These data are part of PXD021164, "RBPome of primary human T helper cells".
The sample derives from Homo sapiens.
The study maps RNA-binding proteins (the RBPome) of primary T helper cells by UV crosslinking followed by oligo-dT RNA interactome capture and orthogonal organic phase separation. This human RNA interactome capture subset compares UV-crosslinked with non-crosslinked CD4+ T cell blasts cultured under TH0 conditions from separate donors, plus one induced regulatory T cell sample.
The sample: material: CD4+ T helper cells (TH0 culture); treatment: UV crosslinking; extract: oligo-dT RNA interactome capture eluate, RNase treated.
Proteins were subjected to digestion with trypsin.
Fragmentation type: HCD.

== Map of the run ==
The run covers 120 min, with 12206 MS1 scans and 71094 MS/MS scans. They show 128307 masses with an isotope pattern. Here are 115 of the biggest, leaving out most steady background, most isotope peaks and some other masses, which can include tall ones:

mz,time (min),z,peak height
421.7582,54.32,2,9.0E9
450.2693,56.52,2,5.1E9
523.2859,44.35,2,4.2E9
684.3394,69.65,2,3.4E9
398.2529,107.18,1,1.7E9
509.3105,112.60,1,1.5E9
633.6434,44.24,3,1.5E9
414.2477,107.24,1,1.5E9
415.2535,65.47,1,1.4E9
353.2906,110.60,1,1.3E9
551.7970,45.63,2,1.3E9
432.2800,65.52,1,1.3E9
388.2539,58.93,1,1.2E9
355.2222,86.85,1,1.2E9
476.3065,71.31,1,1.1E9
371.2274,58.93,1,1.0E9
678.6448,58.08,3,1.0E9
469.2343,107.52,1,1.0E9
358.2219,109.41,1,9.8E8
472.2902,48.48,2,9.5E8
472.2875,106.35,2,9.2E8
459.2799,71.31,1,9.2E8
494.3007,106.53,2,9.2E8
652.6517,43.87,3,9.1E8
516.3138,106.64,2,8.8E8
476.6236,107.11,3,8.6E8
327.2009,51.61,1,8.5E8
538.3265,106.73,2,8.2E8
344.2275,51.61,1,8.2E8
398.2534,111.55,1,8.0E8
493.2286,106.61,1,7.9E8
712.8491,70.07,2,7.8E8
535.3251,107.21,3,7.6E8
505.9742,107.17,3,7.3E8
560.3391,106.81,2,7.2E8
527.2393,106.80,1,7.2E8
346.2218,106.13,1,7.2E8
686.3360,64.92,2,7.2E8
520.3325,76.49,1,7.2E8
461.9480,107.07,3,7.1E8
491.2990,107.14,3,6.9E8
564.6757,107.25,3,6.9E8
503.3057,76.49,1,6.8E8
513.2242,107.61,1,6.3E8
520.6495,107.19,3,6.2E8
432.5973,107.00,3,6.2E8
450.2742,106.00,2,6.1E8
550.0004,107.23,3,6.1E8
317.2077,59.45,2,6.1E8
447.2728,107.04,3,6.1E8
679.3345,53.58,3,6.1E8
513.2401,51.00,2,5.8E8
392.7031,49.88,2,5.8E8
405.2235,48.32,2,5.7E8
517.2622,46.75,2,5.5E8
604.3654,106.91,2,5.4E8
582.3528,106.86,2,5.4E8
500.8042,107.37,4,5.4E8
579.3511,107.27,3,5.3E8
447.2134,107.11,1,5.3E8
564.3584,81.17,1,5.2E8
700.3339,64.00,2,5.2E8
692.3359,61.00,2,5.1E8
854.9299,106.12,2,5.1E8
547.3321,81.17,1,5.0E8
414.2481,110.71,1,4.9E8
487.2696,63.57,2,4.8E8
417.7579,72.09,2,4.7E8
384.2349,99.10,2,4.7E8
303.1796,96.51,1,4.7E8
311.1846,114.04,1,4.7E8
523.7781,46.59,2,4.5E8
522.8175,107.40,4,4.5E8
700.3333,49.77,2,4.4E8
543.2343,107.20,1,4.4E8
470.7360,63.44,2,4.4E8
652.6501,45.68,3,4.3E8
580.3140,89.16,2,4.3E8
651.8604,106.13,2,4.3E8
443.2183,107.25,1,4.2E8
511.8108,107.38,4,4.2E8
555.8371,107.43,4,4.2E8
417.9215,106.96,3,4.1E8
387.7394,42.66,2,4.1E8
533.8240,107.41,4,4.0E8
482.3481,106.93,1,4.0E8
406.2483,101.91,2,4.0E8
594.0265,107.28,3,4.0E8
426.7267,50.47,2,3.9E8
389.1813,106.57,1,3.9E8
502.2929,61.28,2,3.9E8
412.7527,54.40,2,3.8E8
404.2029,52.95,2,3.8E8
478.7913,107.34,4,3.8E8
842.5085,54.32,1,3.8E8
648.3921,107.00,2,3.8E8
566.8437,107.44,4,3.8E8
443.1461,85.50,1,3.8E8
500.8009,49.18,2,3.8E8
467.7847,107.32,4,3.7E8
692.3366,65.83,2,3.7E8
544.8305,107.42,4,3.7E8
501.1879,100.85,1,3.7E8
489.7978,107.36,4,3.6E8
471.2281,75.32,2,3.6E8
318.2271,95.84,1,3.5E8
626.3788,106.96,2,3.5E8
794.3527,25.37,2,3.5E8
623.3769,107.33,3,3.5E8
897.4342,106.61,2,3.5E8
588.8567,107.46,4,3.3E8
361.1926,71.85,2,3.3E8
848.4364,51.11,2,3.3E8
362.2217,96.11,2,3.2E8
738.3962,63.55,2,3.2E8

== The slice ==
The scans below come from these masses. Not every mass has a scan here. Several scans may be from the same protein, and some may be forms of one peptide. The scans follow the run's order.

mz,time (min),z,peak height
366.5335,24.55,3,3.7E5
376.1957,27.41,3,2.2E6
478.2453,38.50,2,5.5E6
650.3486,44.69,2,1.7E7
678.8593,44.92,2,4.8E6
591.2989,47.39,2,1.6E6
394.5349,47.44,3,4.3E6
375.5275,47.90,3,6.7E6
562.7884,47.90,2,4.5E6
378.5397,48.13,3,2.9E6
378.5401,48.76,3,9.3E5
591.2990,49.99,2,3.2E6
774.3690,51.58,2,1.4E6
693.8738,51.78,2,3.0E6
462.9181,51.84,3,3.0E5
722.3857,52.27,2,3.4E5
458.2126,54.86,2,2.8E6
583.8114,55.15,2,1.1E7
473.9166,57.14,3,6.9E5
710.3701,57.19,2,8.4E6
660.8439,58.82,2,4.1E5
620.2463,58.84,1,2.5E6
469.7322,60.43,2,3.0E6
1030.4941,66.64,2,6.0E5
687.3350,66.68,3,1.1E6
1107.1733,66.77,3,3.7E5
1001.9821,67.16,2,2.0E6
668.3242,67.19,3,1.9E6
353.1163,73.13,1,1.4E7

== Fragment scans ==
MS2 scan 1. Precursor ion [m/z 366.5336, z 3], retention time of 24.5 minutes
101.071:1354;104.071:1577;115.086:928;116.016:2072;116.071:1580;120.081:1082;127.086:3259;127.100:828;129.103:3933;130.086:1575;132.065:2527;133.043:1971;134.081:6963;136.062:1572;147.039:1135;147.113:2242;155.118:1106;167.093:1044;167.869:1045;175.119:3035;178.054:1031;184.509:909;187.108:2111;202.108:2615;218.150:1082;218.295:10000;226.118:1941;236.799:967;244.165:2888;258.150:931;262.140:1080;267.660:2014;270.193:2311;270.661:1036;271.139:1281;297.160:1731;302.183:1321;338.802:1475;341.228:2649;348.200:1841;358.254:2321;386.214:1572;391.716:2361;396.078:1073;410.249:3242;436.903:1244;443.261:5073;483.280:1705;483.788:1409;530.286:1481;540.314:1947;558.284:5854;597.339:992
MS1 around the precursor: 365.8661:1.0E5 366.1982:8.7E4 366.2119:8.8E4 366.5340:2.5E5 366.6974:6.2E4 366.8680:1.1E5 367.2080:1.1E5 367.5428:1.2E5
Assignment: RIAC[Carbamidomethyl]GPPQAK - 0.99
Interpreted peaks:
101.071  Q immonium
127.086  b2-NH3 2+
129.103  y1-H2O
130.086  y1-NH3
133.043  C(cam) immonium
147.113  y1
218.150  y2
270.193  b2
270.661  y5 2+
341.228  b3
443.261  y4
530.286  a5
540.314  y5
558.284  b5
597.339  y6

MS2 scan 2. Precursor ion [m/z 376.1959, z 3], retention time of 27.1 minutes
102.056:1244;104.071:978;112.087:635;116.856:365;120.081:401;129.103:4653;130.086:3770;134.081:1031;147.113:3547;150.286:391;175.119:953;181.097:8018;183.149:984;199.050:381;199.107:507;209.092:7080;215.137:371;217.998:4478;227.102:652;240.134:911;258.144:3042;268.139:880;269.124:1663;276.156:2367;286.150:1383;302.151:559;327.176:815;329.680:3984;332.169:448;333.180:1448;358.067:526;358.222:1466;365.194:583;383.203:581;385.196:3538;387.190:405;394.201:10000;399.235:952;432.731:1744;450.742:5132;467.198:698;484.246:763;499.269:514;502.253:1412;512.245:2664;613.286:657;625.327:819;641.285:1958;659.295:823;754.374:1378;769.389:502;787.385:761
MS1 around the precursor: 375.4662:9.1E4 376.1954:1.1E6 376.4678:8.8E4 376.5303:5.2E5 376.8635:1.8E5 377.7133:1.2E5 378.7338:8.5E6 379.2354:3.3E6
Assignment: EPIERPEEK - 0.99
Interpreted peaks:
102.056  a1
112.087  R-NH3 immonium
129.103  y1-H2O
130.086  y1-NH3
147.113  y1
199.107  a2
209.092  b2-H2O
227.102  b2
258.144  y2-H2O
268.139  int(ER-H2O)
276.156  y2
286.150  int(ER)
329.680  y5 2+
333.180  y8 3+
365.194  int(ERP-H2O)
383.203  int(ERP)
385.196  y6-H2O 2+
387.190  y3-H2O
394.201  y6 2+
399.235  int(IER)
450.742  y7 2+
484.246  y4-H2O
499.269  y8 2+
502.253  y4
512.245  int(ERPE)
625.327  b5
769.389  y6-H2O
787.385  y6

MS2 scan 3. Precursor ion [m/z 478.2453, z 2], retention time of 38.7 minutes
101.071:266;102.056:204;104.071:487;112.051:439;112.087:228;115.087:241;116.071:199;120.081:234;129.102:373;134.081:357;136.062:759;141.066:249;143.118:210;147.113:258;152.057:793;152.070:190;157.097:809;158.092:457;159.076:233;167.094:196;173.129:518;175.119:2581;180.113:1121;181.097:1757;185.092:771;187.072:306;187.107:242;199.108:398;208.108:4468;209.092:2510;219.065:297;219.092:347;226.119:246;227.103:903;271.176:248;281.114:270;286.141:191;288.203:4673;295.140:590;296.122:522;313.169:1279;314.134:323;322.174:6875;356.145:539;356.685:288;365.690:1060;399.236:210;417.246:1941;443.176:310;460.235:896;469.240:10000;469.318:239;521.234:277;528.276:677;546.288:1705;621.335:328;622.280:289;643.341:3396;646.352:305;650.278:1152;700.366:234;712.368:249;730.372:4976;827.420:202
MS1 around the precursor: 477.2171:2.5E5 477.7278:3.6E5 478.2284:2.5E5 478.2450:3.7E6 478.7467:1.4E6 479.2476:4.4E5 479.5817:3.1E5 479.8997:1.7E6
Assignment: QPSPEEIR - 0.99
Interpreted peaks:
101.071  a1
102.056  E immonium
112.087  R-NH3 immonium
157.097  int(PS-CO)
158.092  y1-NH3
175.119  y1
185.092  int(PS)
199.108  int(PE-CO)
208.108  b2-H2O
209.092  b2-NH3
226.119  b2
227.103  int(PE)
271.176  y2-NH3
288.203  y2
295.140  b3-H2O
296.122  b3-NH3
313.169  y5-H2O 2+
314.134  int(SPE)
322.174  y5 2+
356.145  int(PEE)
356.685  y6-H2O 2+
365.690  y6 2+
399.236  y3-H2O
417.246  y3
443.176  int(SPEE)
469.240  prec-H2O 2+
521.234  b5-H2O
528.276  y4-H2O
546.288  y4
643.341  y5
650.278  b6-H2O
712.368  y6-H2O
730.372  y6
827.420  y7

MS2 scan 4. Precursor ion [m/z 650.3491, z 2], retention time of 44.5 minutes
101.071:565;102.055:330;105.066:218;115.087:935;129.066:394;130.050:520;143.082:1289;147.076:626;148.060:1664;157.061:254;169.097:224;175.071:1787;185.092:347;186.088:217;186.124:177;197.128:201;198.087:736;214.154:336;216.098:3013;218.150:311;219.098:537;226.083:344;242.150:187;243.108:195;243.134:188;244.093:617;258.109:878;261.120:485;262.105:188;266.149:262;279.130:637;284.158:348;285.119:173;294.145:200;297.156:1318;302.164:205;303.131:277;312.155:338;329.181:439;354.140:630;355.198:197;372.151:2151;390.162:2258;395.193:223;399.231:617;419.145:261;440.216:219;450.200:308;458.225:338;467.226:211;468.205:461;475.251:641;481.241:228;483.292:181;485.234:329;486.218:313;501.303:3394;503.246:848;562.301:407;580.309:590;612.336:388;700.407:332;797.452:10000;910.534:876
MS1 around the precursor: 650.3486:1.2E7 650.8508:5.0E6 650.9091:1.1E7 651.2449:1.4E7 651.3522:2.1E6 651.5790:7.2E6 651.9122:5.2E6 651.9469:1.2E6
Assignment: SSSQIPAQPSVAK - 0.99
Interpreted peaks:
101.071  Q immonium
147.076  a2
157.061  b2-H2O
169.097  int(PA)
175.071  b2
185.092  int(PS)
198.087  int(SQ-H2O)
214.154  int(QI-CO)
216.098  int(SQ)
218.150  y2
242.150  int(QI)
244.093  b3-H2O
262.105  b3
266.149  int(PSV-H2O)
284.158  int(PSV)
285.119  int(SSQ-H2O)
297.156  int(PAQ)
303.131  int(SSQ)
329.181  int(SQI)
355.198  int(PSVA)
372.151  b4-H2O
390.162  b4
399.231  y8 2+
475.251  a5
481.241  int(PAQPS)
483.292  y5-H2O
485.234  b5-H2O
486.218  b5-NH3
501.303  y5
503.246  b5
580.309  int(PAQPSV)
612.336  y6-NH3
797.452  y8
910.534  y9

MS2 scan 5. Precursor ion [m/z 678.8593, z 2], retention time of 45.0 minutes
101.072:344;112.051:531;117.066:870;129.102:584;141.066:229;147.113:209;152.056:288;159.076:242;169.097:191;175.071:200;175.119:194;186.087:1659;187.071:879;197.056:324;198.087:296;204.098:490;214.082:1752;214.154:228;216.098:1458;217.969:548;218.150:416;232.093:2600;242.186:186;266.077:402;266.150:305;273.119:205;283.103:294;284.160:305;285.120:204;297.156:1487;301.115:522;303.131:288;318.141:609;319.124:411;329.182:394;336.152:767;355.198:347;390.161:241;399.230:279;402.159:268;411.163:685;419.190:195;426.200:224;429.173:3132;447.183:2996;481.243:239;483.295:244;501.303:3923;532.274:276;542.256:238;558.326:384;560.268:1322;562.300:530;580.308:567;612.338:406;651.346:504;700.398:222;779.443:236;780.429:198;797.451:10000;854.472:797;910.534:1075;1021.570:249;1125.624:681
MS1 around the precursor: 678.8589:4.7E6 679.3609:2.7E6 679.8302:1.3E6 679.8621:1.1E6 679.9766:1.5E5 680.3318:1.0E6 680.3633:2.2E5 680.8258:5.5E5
Against scan 4, this peptide measures about 57.02 Da heavier. The peaks in common include that scan's y2, y5, y8, y8 2+ and y9. Shifted by that mass: scan 4's b2 to 232.093, b3 to 319.124, b4 to 447.183, b5 to 560.268.
Assignment: [Carbamidomethyl]-SSSQIPAQPSVAK - 0.70 or none of these - 0.30
Interpreted peaks:
101.072  Q immonium
117.066  a1
129.102  y1-H2O
147.113  y1
169.097  int(PA)
175.071  int(SS)
198.087  int(SQ-H2O)
204.098  a2
214.082  b2-H2O
216.098  int(SQ)
218.150  y2
232.093  b2
266.150  int(PSV-H2O)
284.160  int(PSV)
285.120  int(SSQ-H2O)
297.156  int(PAQ)
301.115  b3-H2O
303.131  int(SSQ)
319.124  b3
329.182  int(SQI)
355.198  int(PSVA)
399.230  y8 2+
419.190  a4
429.173  b4-H2O
447.183  b4
481.243  int(PAQPS)
483.295  y5-H2O
501.303  y5
532.274  a5
542.256  b5-H2O
560.268  b5
580.308  int(PAQPSV)
612.338  y6-NH3
700.398  y7
779.443  y8-H2O
780.429  y8-NH3
797.451  y8
910.534  y9
1021.570  y10-NH3
1125.624  y11

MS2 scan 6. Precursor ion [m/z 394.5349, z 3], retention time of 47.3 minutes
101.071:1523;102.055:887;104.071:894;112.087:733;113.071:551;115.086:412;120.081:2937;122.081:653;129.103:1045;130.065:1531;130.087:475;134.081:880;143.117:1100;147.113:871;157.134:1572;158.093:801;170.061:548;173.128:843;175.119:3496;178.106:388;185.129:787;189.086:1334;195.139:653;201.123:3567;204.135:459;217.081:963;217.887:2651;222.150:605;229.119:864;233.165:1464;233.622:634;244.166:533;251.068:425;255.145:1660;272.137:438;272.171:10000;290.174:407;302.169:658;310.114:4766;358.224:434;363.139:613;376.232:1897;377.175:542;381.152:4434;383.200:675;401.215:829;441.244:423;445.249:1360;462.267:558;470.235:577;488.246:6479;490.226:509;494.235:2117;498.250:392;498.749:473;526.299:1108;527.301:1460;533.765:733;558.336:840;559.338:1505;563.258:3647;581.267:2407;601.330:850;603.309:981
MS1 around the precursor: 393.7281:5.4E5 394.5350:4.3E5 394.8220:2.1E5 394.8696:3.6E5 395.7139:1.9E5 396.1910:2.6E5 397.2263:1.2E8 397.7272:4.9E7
Assignment: DH[Carbamidomethyl]AISLSEPR - 0.45 or [Carbamidomethyl]-DHAISLSEPR - 0.20 or D[Carbamidomethyl]HAISLSEPR - 0.10 or none of these - 0.25
Localization is not certain.
Interpreted peaks for the leading candidate:
102.055  E immonium
112.087  R-NH3 immonium
157.134  int(AI-CO)
158.093  y1-NH3
173.128  int(IS-CO)
175.119  y1
185.129  int(AI)
189.086  int(SE-CO)
201.123  int(IS)
217.081  int(SE)
255.145  y2-NH3
272.171  y2
310.114  b2
363.139  b3-H2O
381.152  b3
383.200  y3-H2O
401.215  y3
470.235  y4-H2O
488.246  y4
494.235  b4
563.258  b5-H2O
581.267  b5
601.330  y5

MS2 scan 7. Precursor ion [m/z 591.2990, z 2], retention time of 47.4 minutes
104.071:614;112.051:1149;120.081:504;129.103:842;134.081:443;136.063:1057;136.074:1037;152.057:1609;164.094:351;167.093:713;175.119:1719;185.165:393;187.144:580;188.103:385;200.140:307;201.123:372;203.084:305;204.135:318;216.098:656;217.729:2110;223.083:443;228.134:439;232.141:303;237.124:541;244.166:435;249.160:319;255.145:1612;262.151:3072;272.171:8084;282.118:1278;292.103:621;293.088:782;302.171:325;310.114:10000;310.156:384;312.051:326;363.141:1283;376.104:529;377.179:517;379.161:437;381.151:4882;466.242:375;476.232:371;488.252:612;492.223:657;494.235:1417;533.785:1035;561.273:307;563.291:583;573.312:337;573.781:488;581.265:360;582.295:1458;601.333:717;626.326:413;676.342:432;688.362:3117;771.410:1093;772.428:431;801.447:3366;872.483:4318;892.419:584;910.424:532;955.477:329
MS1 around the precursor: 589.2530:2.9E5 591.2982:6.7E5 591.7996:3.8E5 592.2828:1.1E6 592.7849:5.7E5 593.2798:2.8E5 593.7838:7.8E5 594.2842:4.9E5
Assignment: DH[Carbamidomethyl]AISLSEPR - 0.70 or none of these - 0.30
Interpreted peaks:
175.119  y1
201.123  int(IS)
255.145  y2-NH3
272.171  y2
282.118  a2
292.103  b2-H2O
310.114  b2
363.141  b3-H2O
381.151  b3
466.242  a4
494.235  b4
533.785  y9 2+
581.265  b5
582.295  prec-H2O 2+
601.333  y5
676.342  b6-H2O
688.362  y6
801.447  y7
872.483  y8
892.419  b8-H2O
910.424  b8

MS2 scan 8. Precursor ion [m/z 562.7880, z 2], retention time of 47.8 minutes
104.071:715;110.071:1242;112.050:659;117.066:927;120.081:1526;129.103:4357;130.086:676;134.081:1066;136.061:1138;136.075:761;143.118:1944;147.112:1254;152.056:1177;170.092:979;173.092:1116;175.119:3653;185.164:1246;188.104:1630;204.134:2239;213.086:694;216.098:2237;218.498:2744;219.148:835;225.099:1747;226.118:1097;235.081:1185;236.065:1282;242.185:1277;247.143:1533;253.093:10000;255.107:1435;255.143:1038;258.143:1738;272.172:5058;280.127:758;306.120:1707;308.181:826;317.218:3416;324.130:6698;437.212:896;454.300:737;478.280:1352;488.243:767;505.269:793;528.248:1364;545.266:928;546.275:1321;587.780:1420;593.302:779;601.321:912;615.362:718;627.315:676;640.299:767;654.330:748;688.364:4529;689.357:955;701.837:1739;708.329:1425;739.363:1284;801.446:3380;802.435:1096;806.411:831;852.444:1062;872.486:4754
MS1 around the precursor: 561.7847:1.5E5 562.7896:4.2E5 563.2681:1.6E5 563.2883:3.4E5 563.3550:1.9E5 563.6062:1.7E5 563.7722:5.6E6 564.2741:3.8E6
Assignment: DHAISLSEPR - 0.99
Interpreted peaks:
110.071  H immonium
175.119  y1
225.099  a2
235.081  b2-H2O
253.093  b2
255.143  y2-NH3
272.172  y2
306.120  b3-H2O
324.130  b3
437.212  b4
488.243  y4
505.269  y9 2+
601.321  y5
688.364  y6
801.446  y7
872.486  y8

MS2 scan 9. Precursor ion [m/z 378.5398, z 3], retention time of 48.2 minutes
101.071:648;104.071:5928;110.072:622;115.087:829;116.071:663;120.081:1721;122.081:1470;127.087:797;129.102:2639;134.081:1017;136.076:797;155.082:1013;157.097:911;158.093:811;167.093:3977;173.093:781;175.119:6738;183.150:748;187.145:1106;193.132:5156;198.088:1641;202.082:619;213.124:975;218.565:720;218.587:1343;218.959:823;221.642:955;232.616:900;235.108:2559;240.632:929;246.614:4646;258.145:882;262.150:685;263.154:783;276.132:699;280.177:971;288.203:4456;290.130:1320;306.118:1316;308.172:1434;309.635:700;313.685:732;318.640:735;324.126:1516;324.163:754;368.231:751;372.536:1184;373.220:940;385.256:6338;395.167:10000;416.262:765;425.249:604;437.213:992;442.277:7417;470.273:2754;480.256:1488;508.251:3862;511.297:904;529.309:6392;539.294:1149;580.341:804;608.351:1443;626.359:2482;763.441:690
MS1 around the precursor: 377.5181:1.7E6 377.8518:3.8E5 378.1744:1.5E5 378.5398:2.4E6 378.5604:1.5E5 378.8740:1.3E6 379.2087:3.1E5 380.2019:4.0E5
Assignment: [Carbamidomethyl]-AEHIPSGPLR - 0.60 or AEH[Carbamidomethyl]IPSGPLR - 0.10 or none of these - 0.30
Localization is not certain.
Interpreted peaks for the leading candidate:
101.071  a1
110.072  H immonium
127.087  int(GP-CO)
155.082  int(GP)
158.093  y1-NH3
175.119  y1
193.132  y3 2+
198.088  b3 2+
221.642  y4 2+
288.203  y2
313.685  y6 2+
368.231  y3-NH3
372.536  prec-H2O 3+
385.256  y3
395.167  b3
425.249  y4-NH3
442.277  y4
480.256  b9 2+
508.251  b4
511.297  y5-H2O
529.309  y5
608.351  y6-H2O
626.359  y6

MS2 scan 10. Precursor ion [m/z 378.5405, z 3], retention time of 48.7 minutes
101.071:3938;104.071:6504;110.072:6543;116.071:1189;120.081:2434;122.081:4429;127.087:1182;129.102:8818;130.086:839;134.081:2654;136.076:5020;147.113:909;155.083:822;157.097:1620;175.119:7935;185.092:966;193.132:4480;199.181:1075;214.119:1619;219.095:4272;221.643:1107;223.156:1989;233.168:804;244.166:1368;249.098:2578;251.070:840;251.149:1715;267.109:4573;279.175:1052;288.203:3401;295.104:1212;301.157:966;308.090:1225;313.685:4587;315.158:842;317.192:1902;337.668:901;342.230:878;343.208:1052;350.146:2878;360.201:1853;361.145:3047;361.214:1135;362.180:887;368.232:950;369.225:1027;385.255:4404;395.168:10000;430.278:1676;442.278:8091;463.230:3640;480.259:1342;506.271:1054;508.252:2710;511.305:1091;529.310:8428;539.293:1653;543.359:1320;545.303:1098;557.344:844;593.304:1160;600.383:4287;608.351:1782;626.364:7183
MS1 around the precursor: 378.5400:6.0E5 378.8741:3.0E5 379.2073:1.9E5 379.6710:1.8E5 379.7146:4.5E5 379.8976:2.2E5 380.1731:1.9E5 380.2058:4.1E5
Assignment: [Carbamidomethyl]-AEHIPSGPLR - 0.55 or AEH[Carbamidomethyl]IPSGPLR - 0.15 or none of these - 0.30
Localization is not certain.
Interpreted peaks for the leading candidate:
101.071  a1
110.072  H immonium
127.087  int(GP-CO)
155.083  int(GP)
157.097  int(PS-CO)
175.119  y1
185.092  int(PS)
193.132  y3 2+
221.643  y4 2+
223.156  int(HI-CO)
249.098  int(EH-H2O)
251.149  int(HI)
267.109  int(EH)
288.203  y2
313.685  y6 2+
337.668  b6-H2O 2+
368.232  y3-NH3
385.255  y3
395.168  b3
442.278  y4
480.259  a4
508.252  b4
511.305  y5-H2O
529.310  y5
608.351  y6-H2O
626.364  y6

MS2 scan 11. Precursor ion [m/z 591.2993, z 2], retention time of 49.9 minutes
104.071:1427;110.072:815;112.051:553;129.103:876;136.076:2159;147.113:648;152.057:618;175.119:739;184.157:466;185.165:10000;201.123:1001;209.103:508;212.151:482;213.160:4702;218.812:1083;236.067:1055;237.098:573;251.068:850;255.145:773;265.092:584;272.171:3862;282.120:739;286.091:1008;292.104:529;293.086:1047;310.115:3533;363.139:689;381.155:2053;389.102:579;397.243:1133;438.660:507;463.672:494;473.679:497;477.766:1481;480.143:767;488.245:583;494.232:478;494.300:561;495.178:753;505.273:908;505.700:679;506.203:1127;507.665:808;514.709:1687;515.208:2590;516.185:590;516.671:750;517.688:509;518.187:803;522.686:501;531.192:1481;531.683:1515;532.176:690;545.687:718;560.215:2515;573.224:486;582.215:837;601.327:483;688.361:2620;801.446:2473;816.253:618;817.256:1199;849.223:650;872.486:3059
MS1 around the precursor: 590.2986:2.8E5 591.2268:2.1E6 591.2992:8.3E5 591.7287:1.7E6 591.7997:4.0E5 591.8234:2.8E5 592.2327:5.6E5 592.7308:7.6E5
Assignment: D[Carbamidomethyl]HAISLSEPR - 0.35 or [Carbamidomethyl]-DHAISLSEPR - 0.30 or DH[Carbamidomethyl]AISLSEPR - 0.20
Localization is not certain.
Interpreted peaks for the leading candidate:
110.072  H immonium
175.119  y1
255.145  y2-NH3
272.171  y2
282.120  a2
292.104  b2-H2O
310.115  b2
363.139  b3-H2O
381.155  b3
488.245  y4
494.232  b4
505.273  y9 2+
601.327  y5
688.361  y6
801.446  y7
872.486  y8

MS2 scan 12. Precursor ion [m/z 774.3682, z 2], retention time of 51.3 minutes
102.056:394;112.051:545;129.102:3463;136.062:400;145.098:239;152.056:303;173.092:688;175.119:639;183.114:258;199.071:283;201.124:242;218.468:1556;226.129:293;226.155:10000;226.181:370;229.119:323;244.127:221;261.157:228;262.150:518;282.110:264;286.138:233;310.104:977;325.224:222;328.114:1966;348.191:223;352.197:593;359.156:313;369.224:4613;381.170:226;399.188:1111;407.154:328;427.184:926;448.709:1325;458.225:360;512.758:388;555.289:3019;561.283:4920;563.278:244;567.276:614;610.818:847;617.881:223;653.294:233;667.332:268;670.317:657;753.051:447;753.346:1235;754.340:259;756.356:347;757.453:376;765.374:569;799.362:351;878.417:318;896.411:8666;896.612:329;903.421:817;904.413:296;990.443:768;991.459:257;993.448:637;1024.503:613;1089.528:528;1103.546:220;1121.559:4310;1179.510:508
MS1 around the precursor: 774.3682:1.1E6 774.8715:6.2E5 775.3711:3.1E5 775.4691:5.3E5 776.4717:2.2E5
Assignment: [Gln->pyro-Glu]-QSEVPKPEDGEPPR - 0.99
Interpreted peaks:
102.056  E immonium
175.119  y1
199.071  b2
201.124  int(EV-CO)
226.155  int(PK)
229.119  int(EV)
310.104  b3-H2O
325.224  int(VPK)
328.114  b3
352.197  y3-NH3
369.224  y3
399.188  a4
427.184  b4
448.709  y8 2+
512.758  y9 2+
555.289  y5
561.283  y10 2+
567.276  int(PKPED)
610.818  y11 2+
653.294  y6-NH3
670.317  y6
765.374  prec-H2O 2+
799.362  y7
878.417  b8
896.411  y8
993.448  b9
1024.503  y9
1103.546  y10-H2O
1121.559  y10
1179.510  b11

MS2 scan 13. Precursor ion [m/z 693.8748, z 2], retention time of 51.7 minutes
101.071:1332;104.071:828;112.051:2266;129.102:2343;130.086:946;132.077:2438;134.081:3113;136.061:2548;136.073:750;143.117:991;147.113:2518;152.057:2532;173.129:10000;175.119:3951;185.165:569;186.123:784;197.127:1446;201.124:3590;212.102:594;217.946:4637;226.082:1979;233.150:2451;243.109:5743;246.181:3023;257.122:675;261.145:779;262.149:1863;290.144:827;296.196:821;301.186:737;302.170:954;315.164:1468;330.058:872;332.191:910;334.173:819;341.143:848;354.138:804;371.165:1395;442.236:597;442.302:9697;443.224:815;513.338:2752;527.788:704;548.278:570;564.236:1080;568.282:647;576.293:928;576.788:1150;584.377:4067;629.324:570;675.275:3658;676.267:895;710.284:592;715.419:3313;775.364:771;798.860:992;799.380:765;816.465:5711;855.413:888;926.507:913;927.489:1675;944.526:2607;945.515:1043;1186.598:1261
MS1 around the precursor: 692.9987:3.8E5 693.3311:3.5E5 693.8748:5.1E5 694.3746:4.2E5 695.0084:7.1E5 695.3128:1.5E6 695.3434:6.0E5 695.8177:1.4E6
Assignment: TVNQQTMAAPVVK - 0.99
Interpreted peaks:
101.071  Q immonium
129.102  y1-H2O
130.086  y1-NH3
147.113  y1
173.129  a2
197.127  int(PV)
201.124  b2
243.109  int(NQ)
246.181  y2
257.122  int(QQ)
296.196  int(PVV)
315.164  b3
371.165  int(NQQ)
442.302  y4
443.224  b4
513.338  y5
527.788  y10-H2O 2+
584.377  y6
715.419  y7
816.465  y8
926.507  y9-H2O
927.489  y9-NH3
944.526  y9

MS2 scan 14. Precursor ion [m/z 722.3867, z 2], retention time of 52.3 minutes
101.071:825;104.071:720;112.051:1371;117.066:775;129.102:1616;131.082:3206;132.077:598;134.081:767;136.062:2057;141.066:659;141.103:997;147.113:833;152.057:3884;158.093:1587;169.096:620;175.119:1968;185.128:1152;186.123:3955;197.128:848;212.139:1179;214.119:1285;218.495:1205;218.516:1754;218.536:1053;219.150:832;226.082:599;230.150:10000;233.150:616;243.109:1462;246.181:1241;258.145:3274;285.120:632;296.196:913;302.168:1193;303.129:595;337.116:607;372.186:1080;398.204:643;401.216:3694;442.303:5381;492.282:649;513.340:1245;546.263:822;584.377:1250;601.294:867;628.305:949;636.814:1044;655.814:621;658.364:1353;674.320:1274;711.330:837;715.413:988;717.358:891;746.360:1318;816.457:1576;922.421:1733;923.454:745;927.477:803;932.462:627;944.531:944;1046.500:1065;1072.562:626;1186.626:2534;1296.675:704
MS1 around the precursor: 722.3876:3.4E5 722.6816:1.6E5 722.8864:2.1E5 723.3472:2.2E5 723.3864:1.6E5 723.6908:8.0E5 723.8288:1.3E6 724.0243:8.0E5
Compared with scan 13, this peptide measures about 57.02 Da heavier. The peaks in common include scan 13's y1, y2, y4, y5, y6, y7, y8 and y9. Moved by the same mass: scan 13's b2 to 258.145, b3 to 372.186.
Assignment: [Carbamidomethyl]-TVNQQTMAAPVVK - 0.65 or none of these - 0.35
Interpreted peaks:
101.071  Q immonium
129.102  y1-H2O
131.082  a1
147.113  y1
230.150  a2
246.181  y2
258.145  b2
296.196  int(PVV)
372.186  b3
442.303  y4
513.340  y5
584.377  y6
628.305  b5
715.413  y7
816.457  y8
944.531  y9
1186.626  y11

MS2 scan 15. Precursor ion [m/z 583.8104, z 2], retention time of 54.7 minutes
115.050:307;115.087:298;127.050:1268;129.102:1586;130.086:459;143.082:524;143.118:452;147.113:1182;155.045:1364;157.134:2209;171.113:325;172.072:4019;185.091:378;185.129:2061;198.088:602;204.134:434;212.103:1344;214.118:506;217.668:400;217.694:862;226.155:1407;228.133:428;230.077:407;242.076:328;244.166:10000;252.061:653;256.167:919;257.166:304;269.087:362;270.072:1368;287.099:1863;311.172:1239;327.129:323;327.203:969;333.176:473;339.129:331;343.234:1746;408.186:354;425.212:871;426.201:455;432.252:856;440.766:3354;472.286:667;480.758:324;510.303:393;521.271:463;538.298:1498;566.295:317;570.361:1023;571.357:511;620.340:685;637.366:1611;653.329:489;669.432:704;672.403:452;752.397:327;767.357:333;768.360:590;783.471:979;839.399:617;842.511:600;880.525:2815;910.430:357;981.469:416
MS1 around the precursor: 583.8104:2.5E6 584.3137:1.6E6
Assignment: GNDPNVNIVPK - 0.99
Interpreted peaks:
129.102  y1-H2O
130.086  y1-NH3
147.113  y1
155.045  b2-NH3
172.072  b2
212.103  int(PN)
214.118  int(NV)
226.155  y2-H2O
228.133  int(NI)
230.077  int(ND)
244.166  y2
269.087  b3-H2O
270.072  b3-NH3
287.099  b3
311.172  int(PNV)
327.129  int(NDP)
327.203  int(VNI)
343.234  y3
425.212  int(PNVN)
426.201  int(DPNV)
432.252  y8-NH3 2+
440.766  y8 2+
538.298  int(PNVNI)
570.361  y5
637.366  int(PNVNIV)
669.432  y6
783.471  y7
880.525  y8

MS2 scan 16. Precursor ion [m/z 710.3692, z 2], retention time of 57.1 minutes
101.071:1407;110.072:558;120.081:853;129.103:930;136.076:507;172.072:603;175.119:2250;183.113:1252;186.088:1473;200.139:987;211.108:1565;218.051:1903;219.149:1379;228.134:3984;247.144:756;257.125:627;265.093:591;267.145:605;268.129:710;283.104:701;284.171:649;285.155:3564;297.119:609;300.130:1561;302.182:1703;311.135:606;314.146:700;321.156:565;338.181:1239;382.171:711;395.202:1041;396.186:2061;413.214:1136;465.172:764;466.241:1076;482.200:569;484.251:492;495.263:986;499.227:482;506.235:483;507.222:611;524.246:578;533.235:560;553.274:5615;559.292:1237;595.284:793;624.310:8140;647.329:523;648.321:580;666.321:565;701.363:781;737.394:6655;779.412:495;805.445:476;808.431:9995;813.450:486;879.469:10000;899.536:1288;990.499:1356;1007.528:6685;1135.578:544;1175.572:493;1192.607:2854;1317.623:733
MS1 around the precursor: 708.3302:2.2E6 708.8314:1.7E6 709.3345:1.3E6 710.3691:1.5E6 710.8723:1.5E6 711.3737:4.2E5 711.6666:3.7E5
Assignment: LNGQQAALASQYR - 0.98
Interpreted peaks:
101.071  Q immonium
136.076  Y immonium
172.072  int(NG)
175.119  y1
186.088  int(GQ)
200.139  a2
211.108  b2-NH3
228.134  b2
257.125  int(QQ)
267.145  b3-H2O
268.129  b3-NH3
285.155  b3
300.130  int(NGQ)
314.146  int(GQQ)
321.156  y2-NH3
338.181  y2
395.202  b4-H2O
396.186  b4-NH3
413.214  b4
466.241  y3
495.263  y9-H2O 2+
524.246  b5-NH3
553.274  y4
559.292  y10-H2O 2+
595.284  b6-NH3
624.310  y5
666.321  b7-NH3
701.363  prec-H2O 2+
737.394  y6
779.412  b8-NH3
808.431  y7
879.469  y8
990.499  y9-NH3
1007.528  y9
1135.578  y10
1175.572  y11-NH3
1192.607  y11

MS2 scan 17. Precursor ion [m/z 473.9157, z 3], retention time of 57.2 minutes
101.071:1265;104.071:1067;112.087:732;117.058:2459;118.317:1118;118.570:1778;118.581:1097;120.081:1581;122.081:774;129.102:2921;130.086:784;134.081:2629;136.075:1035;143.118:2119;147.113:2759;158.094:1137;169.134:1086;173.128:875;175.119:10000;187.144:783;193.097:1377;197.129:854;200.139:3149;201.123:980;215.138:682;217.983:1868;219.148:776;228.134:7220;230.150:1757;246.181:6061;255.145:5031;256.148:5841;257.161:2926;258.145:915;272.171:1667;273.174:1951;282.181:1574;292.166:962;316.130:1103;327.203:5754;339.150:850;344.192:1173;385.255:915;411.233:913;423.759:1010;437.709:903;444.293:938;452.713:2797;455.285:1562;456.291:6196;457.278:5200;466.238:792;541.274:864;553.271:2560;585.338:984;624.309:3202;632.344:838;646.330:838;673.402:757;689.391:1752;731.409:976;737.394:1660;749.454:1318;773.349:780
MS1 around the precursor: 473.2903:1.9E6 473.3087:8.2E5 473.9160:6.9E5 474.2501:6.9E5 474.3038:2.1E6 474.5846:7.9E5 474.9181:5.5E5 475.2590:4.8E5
Same neutral mass as scan 16, in a different charge state and at about the same time. Shared peaks include that scan's b2, y1, y3, y4, y5 and y6.
Assignment: LNGQQAALASQYR - 0.99
Interpreted peaks:
101.071  Q immonium
112.087  R-NH3 immonium
136.075  Y immonium
158.094  y1-NH3
175.119  y1
200.139  a2
228.134  b2
257.161  a3
327.203  int(AALA)
466.238  y3
541.274  b5
553.271  y4
624.309  y5
737.394  y6

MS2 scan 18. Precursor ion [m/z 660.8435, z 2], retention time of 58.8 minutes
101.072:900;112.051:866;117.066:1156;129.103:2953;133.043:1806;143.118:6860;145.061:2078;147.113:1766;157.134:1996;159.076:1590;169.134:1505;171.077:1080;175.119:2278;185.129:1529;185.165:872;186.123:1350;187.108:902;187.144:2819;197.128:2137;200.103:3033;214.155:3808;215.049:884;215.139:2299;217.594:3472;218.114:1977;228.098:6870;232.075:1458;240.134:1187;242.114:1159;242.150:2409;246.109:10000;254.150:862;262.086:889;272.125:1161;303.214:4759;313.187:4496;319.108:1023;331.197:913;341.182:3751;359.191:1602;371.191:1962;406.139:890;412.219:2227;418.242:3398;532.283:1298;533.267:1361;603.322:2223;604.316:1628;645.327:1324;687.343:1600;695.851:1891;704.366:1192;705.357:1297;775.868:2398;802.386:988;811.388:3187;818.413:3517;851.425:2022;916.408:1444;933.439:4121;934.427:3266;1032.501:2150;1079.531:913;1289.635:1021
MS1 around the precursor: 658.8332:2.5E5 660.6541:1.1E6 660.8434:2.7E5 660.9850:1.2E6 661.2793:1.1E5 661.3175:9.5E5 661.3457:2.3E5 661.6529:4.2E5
Assignment: [Carbamidomethyl]-LAEVGQYEQVK - 0.40 or none of these - 0.60
Interpreted peaks:
101.072  Q immonium
129.103  y1-H2O
143.118  a1
147.113  y1
214.155  a2
242.150  b2
371.191  b3
818.413  b7
851.425  y7
1079.531  y9

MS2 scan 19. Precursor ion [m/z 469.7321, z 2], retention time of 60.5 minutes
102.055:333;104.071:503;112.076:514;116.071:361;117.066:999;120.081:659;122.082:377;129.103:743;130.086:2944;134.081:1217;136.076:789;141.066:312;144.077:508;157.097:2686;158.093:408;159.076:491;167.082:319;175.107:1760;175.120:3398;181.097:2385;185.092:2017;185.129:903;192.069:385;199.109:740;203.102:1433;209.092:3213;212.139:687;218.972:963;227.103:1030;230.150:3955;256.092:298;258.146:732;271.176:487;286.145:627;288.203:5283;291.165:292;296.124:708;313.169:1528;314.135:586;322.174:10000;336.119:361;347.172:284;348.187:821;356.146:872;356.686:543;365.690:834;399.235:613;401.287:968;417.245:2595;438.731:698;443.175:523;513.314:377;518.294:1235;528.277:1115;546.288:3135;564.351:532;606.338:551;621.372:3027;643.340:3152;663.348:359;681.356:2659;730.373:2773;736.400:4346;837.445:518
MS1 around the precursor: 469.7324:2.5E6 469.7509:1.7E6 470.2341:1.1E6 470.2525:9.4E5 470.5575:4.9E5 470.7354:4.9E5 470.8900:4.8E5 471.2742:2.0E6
Relative to scan 3, the neutral mass is about 17.03 Da lighter. The peaks in common include that scan's y1, y2, y3, y4, y5, y5 2+, y6 and y6 2+. Shifted by that mass: scan 3's b2 to 209.092.
Assignment: [Gln->pyro-Glu]-QPSPEEIR - 0.99
Interpreted peaks:
102.055  E immonium
157.097  int(PS-CO)
158.093  y1-NH3
167.082  int(PS-H2O)
175.120  y1
181.097  a2
185.092  int(PS)
199.109  int(PE-CO)
209.092  b2
227.103  int(PE)
271.176  y2-NH3
288.203  y2
296.124  b3
313.169  y5-H2O 2+
314.135  int(SPE)
322.174  y5 2+
356.146  int(PEE)
356.686  y6-H2O 2+
365.690  y6 2+
399.235  y3-H2O
417.245  y3
443.175  int(SPEE)
528.277  y4-H2O
546.288  y4
643.340  y5
730.373  y6
Likely also present: TTDGYLLR [z=2] - b2 203.102, y3 401.287, y4 564.351, y5 621.372, y6 736.400, y7 837.445

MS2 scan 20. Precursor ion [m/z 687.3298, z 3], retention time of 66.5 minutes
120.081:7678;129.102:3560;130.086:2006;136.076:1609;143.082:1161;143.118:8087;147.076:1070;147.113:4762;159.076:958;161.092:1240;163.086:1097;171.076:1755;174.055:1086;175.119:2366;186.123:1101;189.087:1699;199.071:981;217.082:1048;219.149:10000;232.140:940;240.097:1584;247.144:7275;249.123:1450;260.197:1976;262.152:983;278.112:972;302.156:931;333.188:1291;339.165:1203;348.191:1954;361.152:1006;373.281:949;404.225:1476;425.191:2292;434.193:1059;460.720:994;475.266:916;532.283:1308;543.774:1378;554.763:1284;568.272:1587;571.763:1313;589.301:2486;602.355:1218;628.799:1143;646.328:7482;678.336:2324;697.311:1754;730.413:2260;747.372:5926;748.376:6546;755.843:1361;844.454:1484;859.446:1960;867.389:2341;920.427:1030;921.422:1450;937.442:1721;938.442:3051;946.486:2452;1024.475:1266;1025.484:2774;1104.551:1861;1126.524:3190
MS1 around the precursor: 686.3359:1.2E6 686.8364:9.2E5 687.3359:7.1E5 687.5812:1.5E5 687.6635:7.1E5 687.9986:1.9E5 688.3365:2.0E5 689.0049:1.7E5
Assignment: [Carbamidomethyl]-LPGQDESTAGTSEQNDILK - 0.65 or LPGQD[Carbamidomethyl]ESTAGTSEQNDILK - 0.10 or none of these - 0.25
Localization is not certain.
Interpreted peaks for the leading candidate:
129.102  y1-H2O
130.086  y1-NH3
143.118  a1
147.113  y1
260.197  y2
373.281  y3
543.774  y10-H2O 2+
568.272  b5
602.355  y5
697.311  b6
730.413  y6
859.446  y7
867.389  b8-H2O
946.486  y8
1104.551  y10

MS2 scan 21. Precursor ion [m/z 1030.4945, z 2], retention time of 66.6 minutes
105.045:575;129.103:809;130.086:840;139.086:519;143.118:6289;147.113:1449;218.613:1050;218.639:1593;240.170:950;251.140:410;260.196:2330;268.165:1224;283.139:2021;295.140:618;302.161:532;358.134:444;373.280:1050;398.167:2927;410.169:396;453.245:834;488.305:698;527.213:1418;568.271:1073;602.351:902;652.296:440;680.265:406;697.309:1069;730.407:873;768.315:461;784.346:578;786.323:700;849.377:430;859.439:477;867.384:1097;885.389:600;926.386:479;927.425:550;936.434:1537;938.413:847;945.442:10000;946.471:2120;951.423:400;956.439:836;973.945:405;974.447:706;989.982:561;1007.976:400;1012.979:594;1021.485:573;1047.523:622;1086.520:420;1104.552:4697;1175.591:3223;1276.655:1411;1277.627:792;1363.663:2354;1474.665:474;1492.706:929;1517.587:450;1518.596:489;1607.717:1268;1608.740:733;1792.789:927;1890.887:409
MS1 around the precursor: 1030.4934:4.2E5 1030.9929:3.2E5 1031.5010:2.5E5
Assignment: [Carbamidomethyl]-LPGQDESTAGTSEQNDILK - 0.65 or none of these - 0.35
Interpreted peaks:
129.103  y1-H2O
130.086  y1-NH3
143.118  a1
147.113  y1
240.170  a2
260.196  y2
268.165  b2
283.139  int(PGQ)
358.134  int(QND)
373.280  y3
398.167  int(PGQD)
453.245  b4
488.305  y4
568.271  b5
602.351  y5
697.309  b6
730.407  y6
784.346  b7
859.439  y7
867.384  b8-H2O
885.389  b8
936.434  y18-H2O 2+
938.413  b9-H2O
945.442  y18 2+
946.471  y8
956.439  b9
1021.485  prec-H2O 2+
1047.523  y9
1104.552  y10
1175.591  y11
1276.655  y12
1363.663  y13
1492.706  y14
1607.717  y15
1792.789  y17

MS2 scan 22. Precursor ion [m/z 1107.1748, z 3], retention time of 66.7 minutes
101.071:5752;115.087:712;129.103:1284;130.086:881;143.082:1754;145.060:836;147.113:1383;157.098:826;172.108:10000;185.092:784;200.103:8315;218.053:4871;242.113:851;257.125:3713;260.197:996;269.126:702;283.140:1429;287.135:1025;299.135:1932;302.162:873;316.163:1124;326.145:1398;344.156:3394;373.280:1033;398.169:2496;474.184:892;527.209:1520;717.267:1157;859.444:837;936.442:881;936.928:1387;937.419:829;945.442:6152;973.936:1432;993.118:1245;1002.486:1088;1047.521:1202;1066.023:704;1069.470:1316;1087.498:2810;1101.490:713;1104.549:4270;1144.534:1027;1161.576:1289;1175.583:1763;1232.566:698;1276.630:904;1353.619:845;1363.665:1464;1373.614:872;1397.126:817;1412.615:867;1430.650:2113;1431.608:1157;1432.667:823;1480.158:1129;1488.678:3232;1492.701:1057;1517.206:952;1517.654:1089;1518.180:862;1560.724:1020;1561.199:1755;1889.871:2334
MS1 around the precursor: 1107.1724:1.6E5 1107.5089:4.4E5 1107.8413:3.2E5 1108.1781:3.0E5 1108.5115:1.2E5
Assignment: [Carbamidomethyl]-AAGSPSSSDQDEKLPGQDESTAGTSEQNDILK - 0.35 or none of these - 0.65
Interpreted peaks:
101.071  a1
129.103  y1-H2O
130.086  y1-NH3
145.060  int(GS)
147.113  y1
157.098  int(SP-CO)
172.108  a2
185.092  int(SP)
200.103  b2
242.113  int(GSP)
257.125  b3
260.197  y2
283.140  int(PGQ)
316.163  a4
326.145  b4-H2O
344.156  b4
373.280  y3
398.169  int(PGQD)
474.184  int(PSSSD)
527.209  int(PGQDE)
859.444  y7
936.442  y18-H2O 2+
936.928  y18-NH3 2+
945.442  y18 2+
1047.521  y9
1066.023  y20 2+
1101.490  prec-NH3 3+
1104.549  y10
1175.583  y11
1276.630  y12
1363.665  y13
1412.615  b14-H2O
1430.650  b14
1480.158  y28-NH3 2+
1488.678  y28 2+
1492.701  y14
1560.724  y30 2+
1889.871  y18

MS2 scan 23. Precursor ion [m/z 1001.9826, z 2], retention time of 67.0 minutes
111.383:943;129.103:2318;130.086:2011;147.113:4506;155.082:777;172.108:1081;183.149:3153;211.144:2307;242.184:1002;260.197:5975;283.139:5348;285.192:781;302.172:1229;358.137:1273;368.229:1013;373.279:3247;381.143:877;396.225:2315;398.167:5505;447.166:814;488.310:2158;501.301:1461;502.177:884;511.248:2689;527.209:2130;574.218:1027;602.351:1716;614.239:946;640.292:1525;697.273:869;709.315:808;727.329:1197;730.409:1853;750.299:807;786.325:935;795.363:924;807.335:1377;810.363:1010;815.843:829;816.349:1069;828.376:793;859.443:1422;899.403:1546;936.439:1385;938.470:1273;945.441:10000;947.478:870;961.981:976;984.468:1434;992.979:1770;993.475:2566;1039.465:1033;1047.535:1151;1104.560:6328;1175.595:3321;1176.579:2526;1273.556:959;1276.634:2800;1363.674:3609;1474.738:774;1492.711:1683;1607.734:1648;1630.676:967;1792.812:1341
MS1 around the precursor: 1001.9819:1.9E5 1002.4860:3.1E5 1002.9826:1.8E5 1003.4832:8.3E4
Assignment: LPGQDESTAGTSEQNDILK - 0.99
Interpreted peaks:
129.103  y1-H2O
130.086  y1-NH3
147.113  y1
155.082  int(PG)
183.149  a2
211.144  b2
242.184  y2-H2O
260.197  y2
283.139  int(PGQ)
358.137  int(QND)
368.229  a4
373.279  y3
396.225  b4
398.167  int(PGQD)
488.310  y4
511.248  b5
527.209  int(PGQDE)
602.351  y5
614.239  int(PGQDES)
640.292  b6
709.315  b7-H2O
727.329  b7
730.409  y6
795.363  y15-H2O 2+
810.363  b8-H2O
828.376  b8
859.443  y7
899.403  b9
936.439  y18-H2O 2+
945.441  y18 2+
992.979  prec-H2O 2+
993.475  prec-NH3 2+
1039.465  b11-H2O
1047.535  y9
1104.560  y10
1175.595  y11
1273.556  b13
1276.634  y12
1363.674  y13
1492.711  y14
1607.734  y15
1630.676  b16
1792.812  y17

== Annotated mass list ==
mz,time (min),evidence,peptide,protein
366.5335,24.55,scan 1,RIAC[Carbamidomethyl]GPPQAK,PRRC2C
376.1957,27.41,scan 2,EPIERPEEK,PRRC2C
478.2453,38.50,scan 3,QPSPEEIR,PRRC2C
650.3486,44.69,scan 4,SSSQIPAQPSVAK,PRRC2C
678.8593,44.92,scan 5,[Carbamidomethyl]-SSSQIPAQPSVAK (uncertain),"PRRC2C, if the peptide is right"
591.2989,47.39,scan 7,DH[Carbamidomethyl]AISLSEPR (uncertain),"PRRC2C, if the peptide is right"
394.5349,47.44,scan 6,DH[Carbamidomethyl]AISLSEPR (only a guess),"PRRC2C, if the peptide is right"
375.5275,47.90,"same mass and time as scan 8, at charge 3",DHAISLSEPR,PRRC2C
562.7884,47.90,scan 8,DHAISLSEPR,PRRC2C
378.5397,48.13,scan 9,[Carbamidomethyl]-AEHIPSGPLR (uncertain),"PRRC2C, if the peptide is right"
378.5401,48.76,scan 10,[Carbamidomethyl]-AEHIPSGPLR (uncertain),"PRRC2C, if the peptide is right"
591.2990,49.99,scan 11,D[Carbamidomethyl]HAISLSEPR (site uncertain),PRRC2C
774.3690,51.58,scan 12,[Gln->pyro-Glu]-QSEVPKPEDGEPPR,PRRC2C
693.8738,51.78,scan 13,TVNQQTMAAPVVK,PRRC2C
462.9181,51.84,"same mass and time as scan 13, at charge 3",TVNQQTMAAPVVK,PRRC2C
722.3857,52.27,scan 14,[Carbamidomethyl]-TVNQQTMAAPVVK (uncertain),"PRRC2C, if the peptide is right"
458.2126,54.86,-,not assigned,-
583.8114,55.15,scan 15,GNDPNVNIVPK,PRRC2C
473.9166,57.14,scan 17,LNGQQAALASQYR,PRRC2C
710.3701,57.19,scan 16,LNGQQAALASQYR,PRRC2C
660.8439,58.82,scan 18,[Carbamidomethyl]-LAEVGQYEQVK (only a guess),"CNOT1, if the peptide is right"
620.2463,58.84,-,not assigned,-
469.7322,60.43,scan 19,[Gln->pyro-Glu]-QPSPEEIR,PRRC2C
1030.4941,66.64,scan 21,[Carbamidomethyl]-LPGQDESTAGTSEQNDILK (uncertain),"PRRC2C, if the peptide is right"
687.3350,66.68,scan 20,[Carbamidomethyl]-LPGQDESTAGTSEQNDILK (uncertain),"PRRC2C, if the peptide is right"
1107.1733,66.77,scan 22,[Carbamidomethyl]-AAGSPSSSDQDEKLPGQDESTAGTSEQNDILK (only a guess),"PRRC2C, if the peptide is right"
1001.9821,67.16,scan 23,LPGQDESTAGTSEQNDILK,PRRC2C
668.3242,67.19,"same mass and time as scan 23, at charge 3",LPGQDESTAGTSEQNDILK,PRRC2C
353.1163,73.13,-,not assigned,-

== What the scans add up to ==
- Scans 1, 2, 3, 4, 8, 11, 12, 13, 15, 16, 17, 19 and 23: 10 peptides of Protein PRRC2C (PRRC2C, Q9Y520). These scans cover residues 69-79, 197-215, 220-242, 375-387, 498-505, 795-804, 958-966, 1121-1133 and 1379-1392 of its 2896 residues. Scans 5, 6, 7, 9, 10, 14, 20, 21 and 22 may belong here too.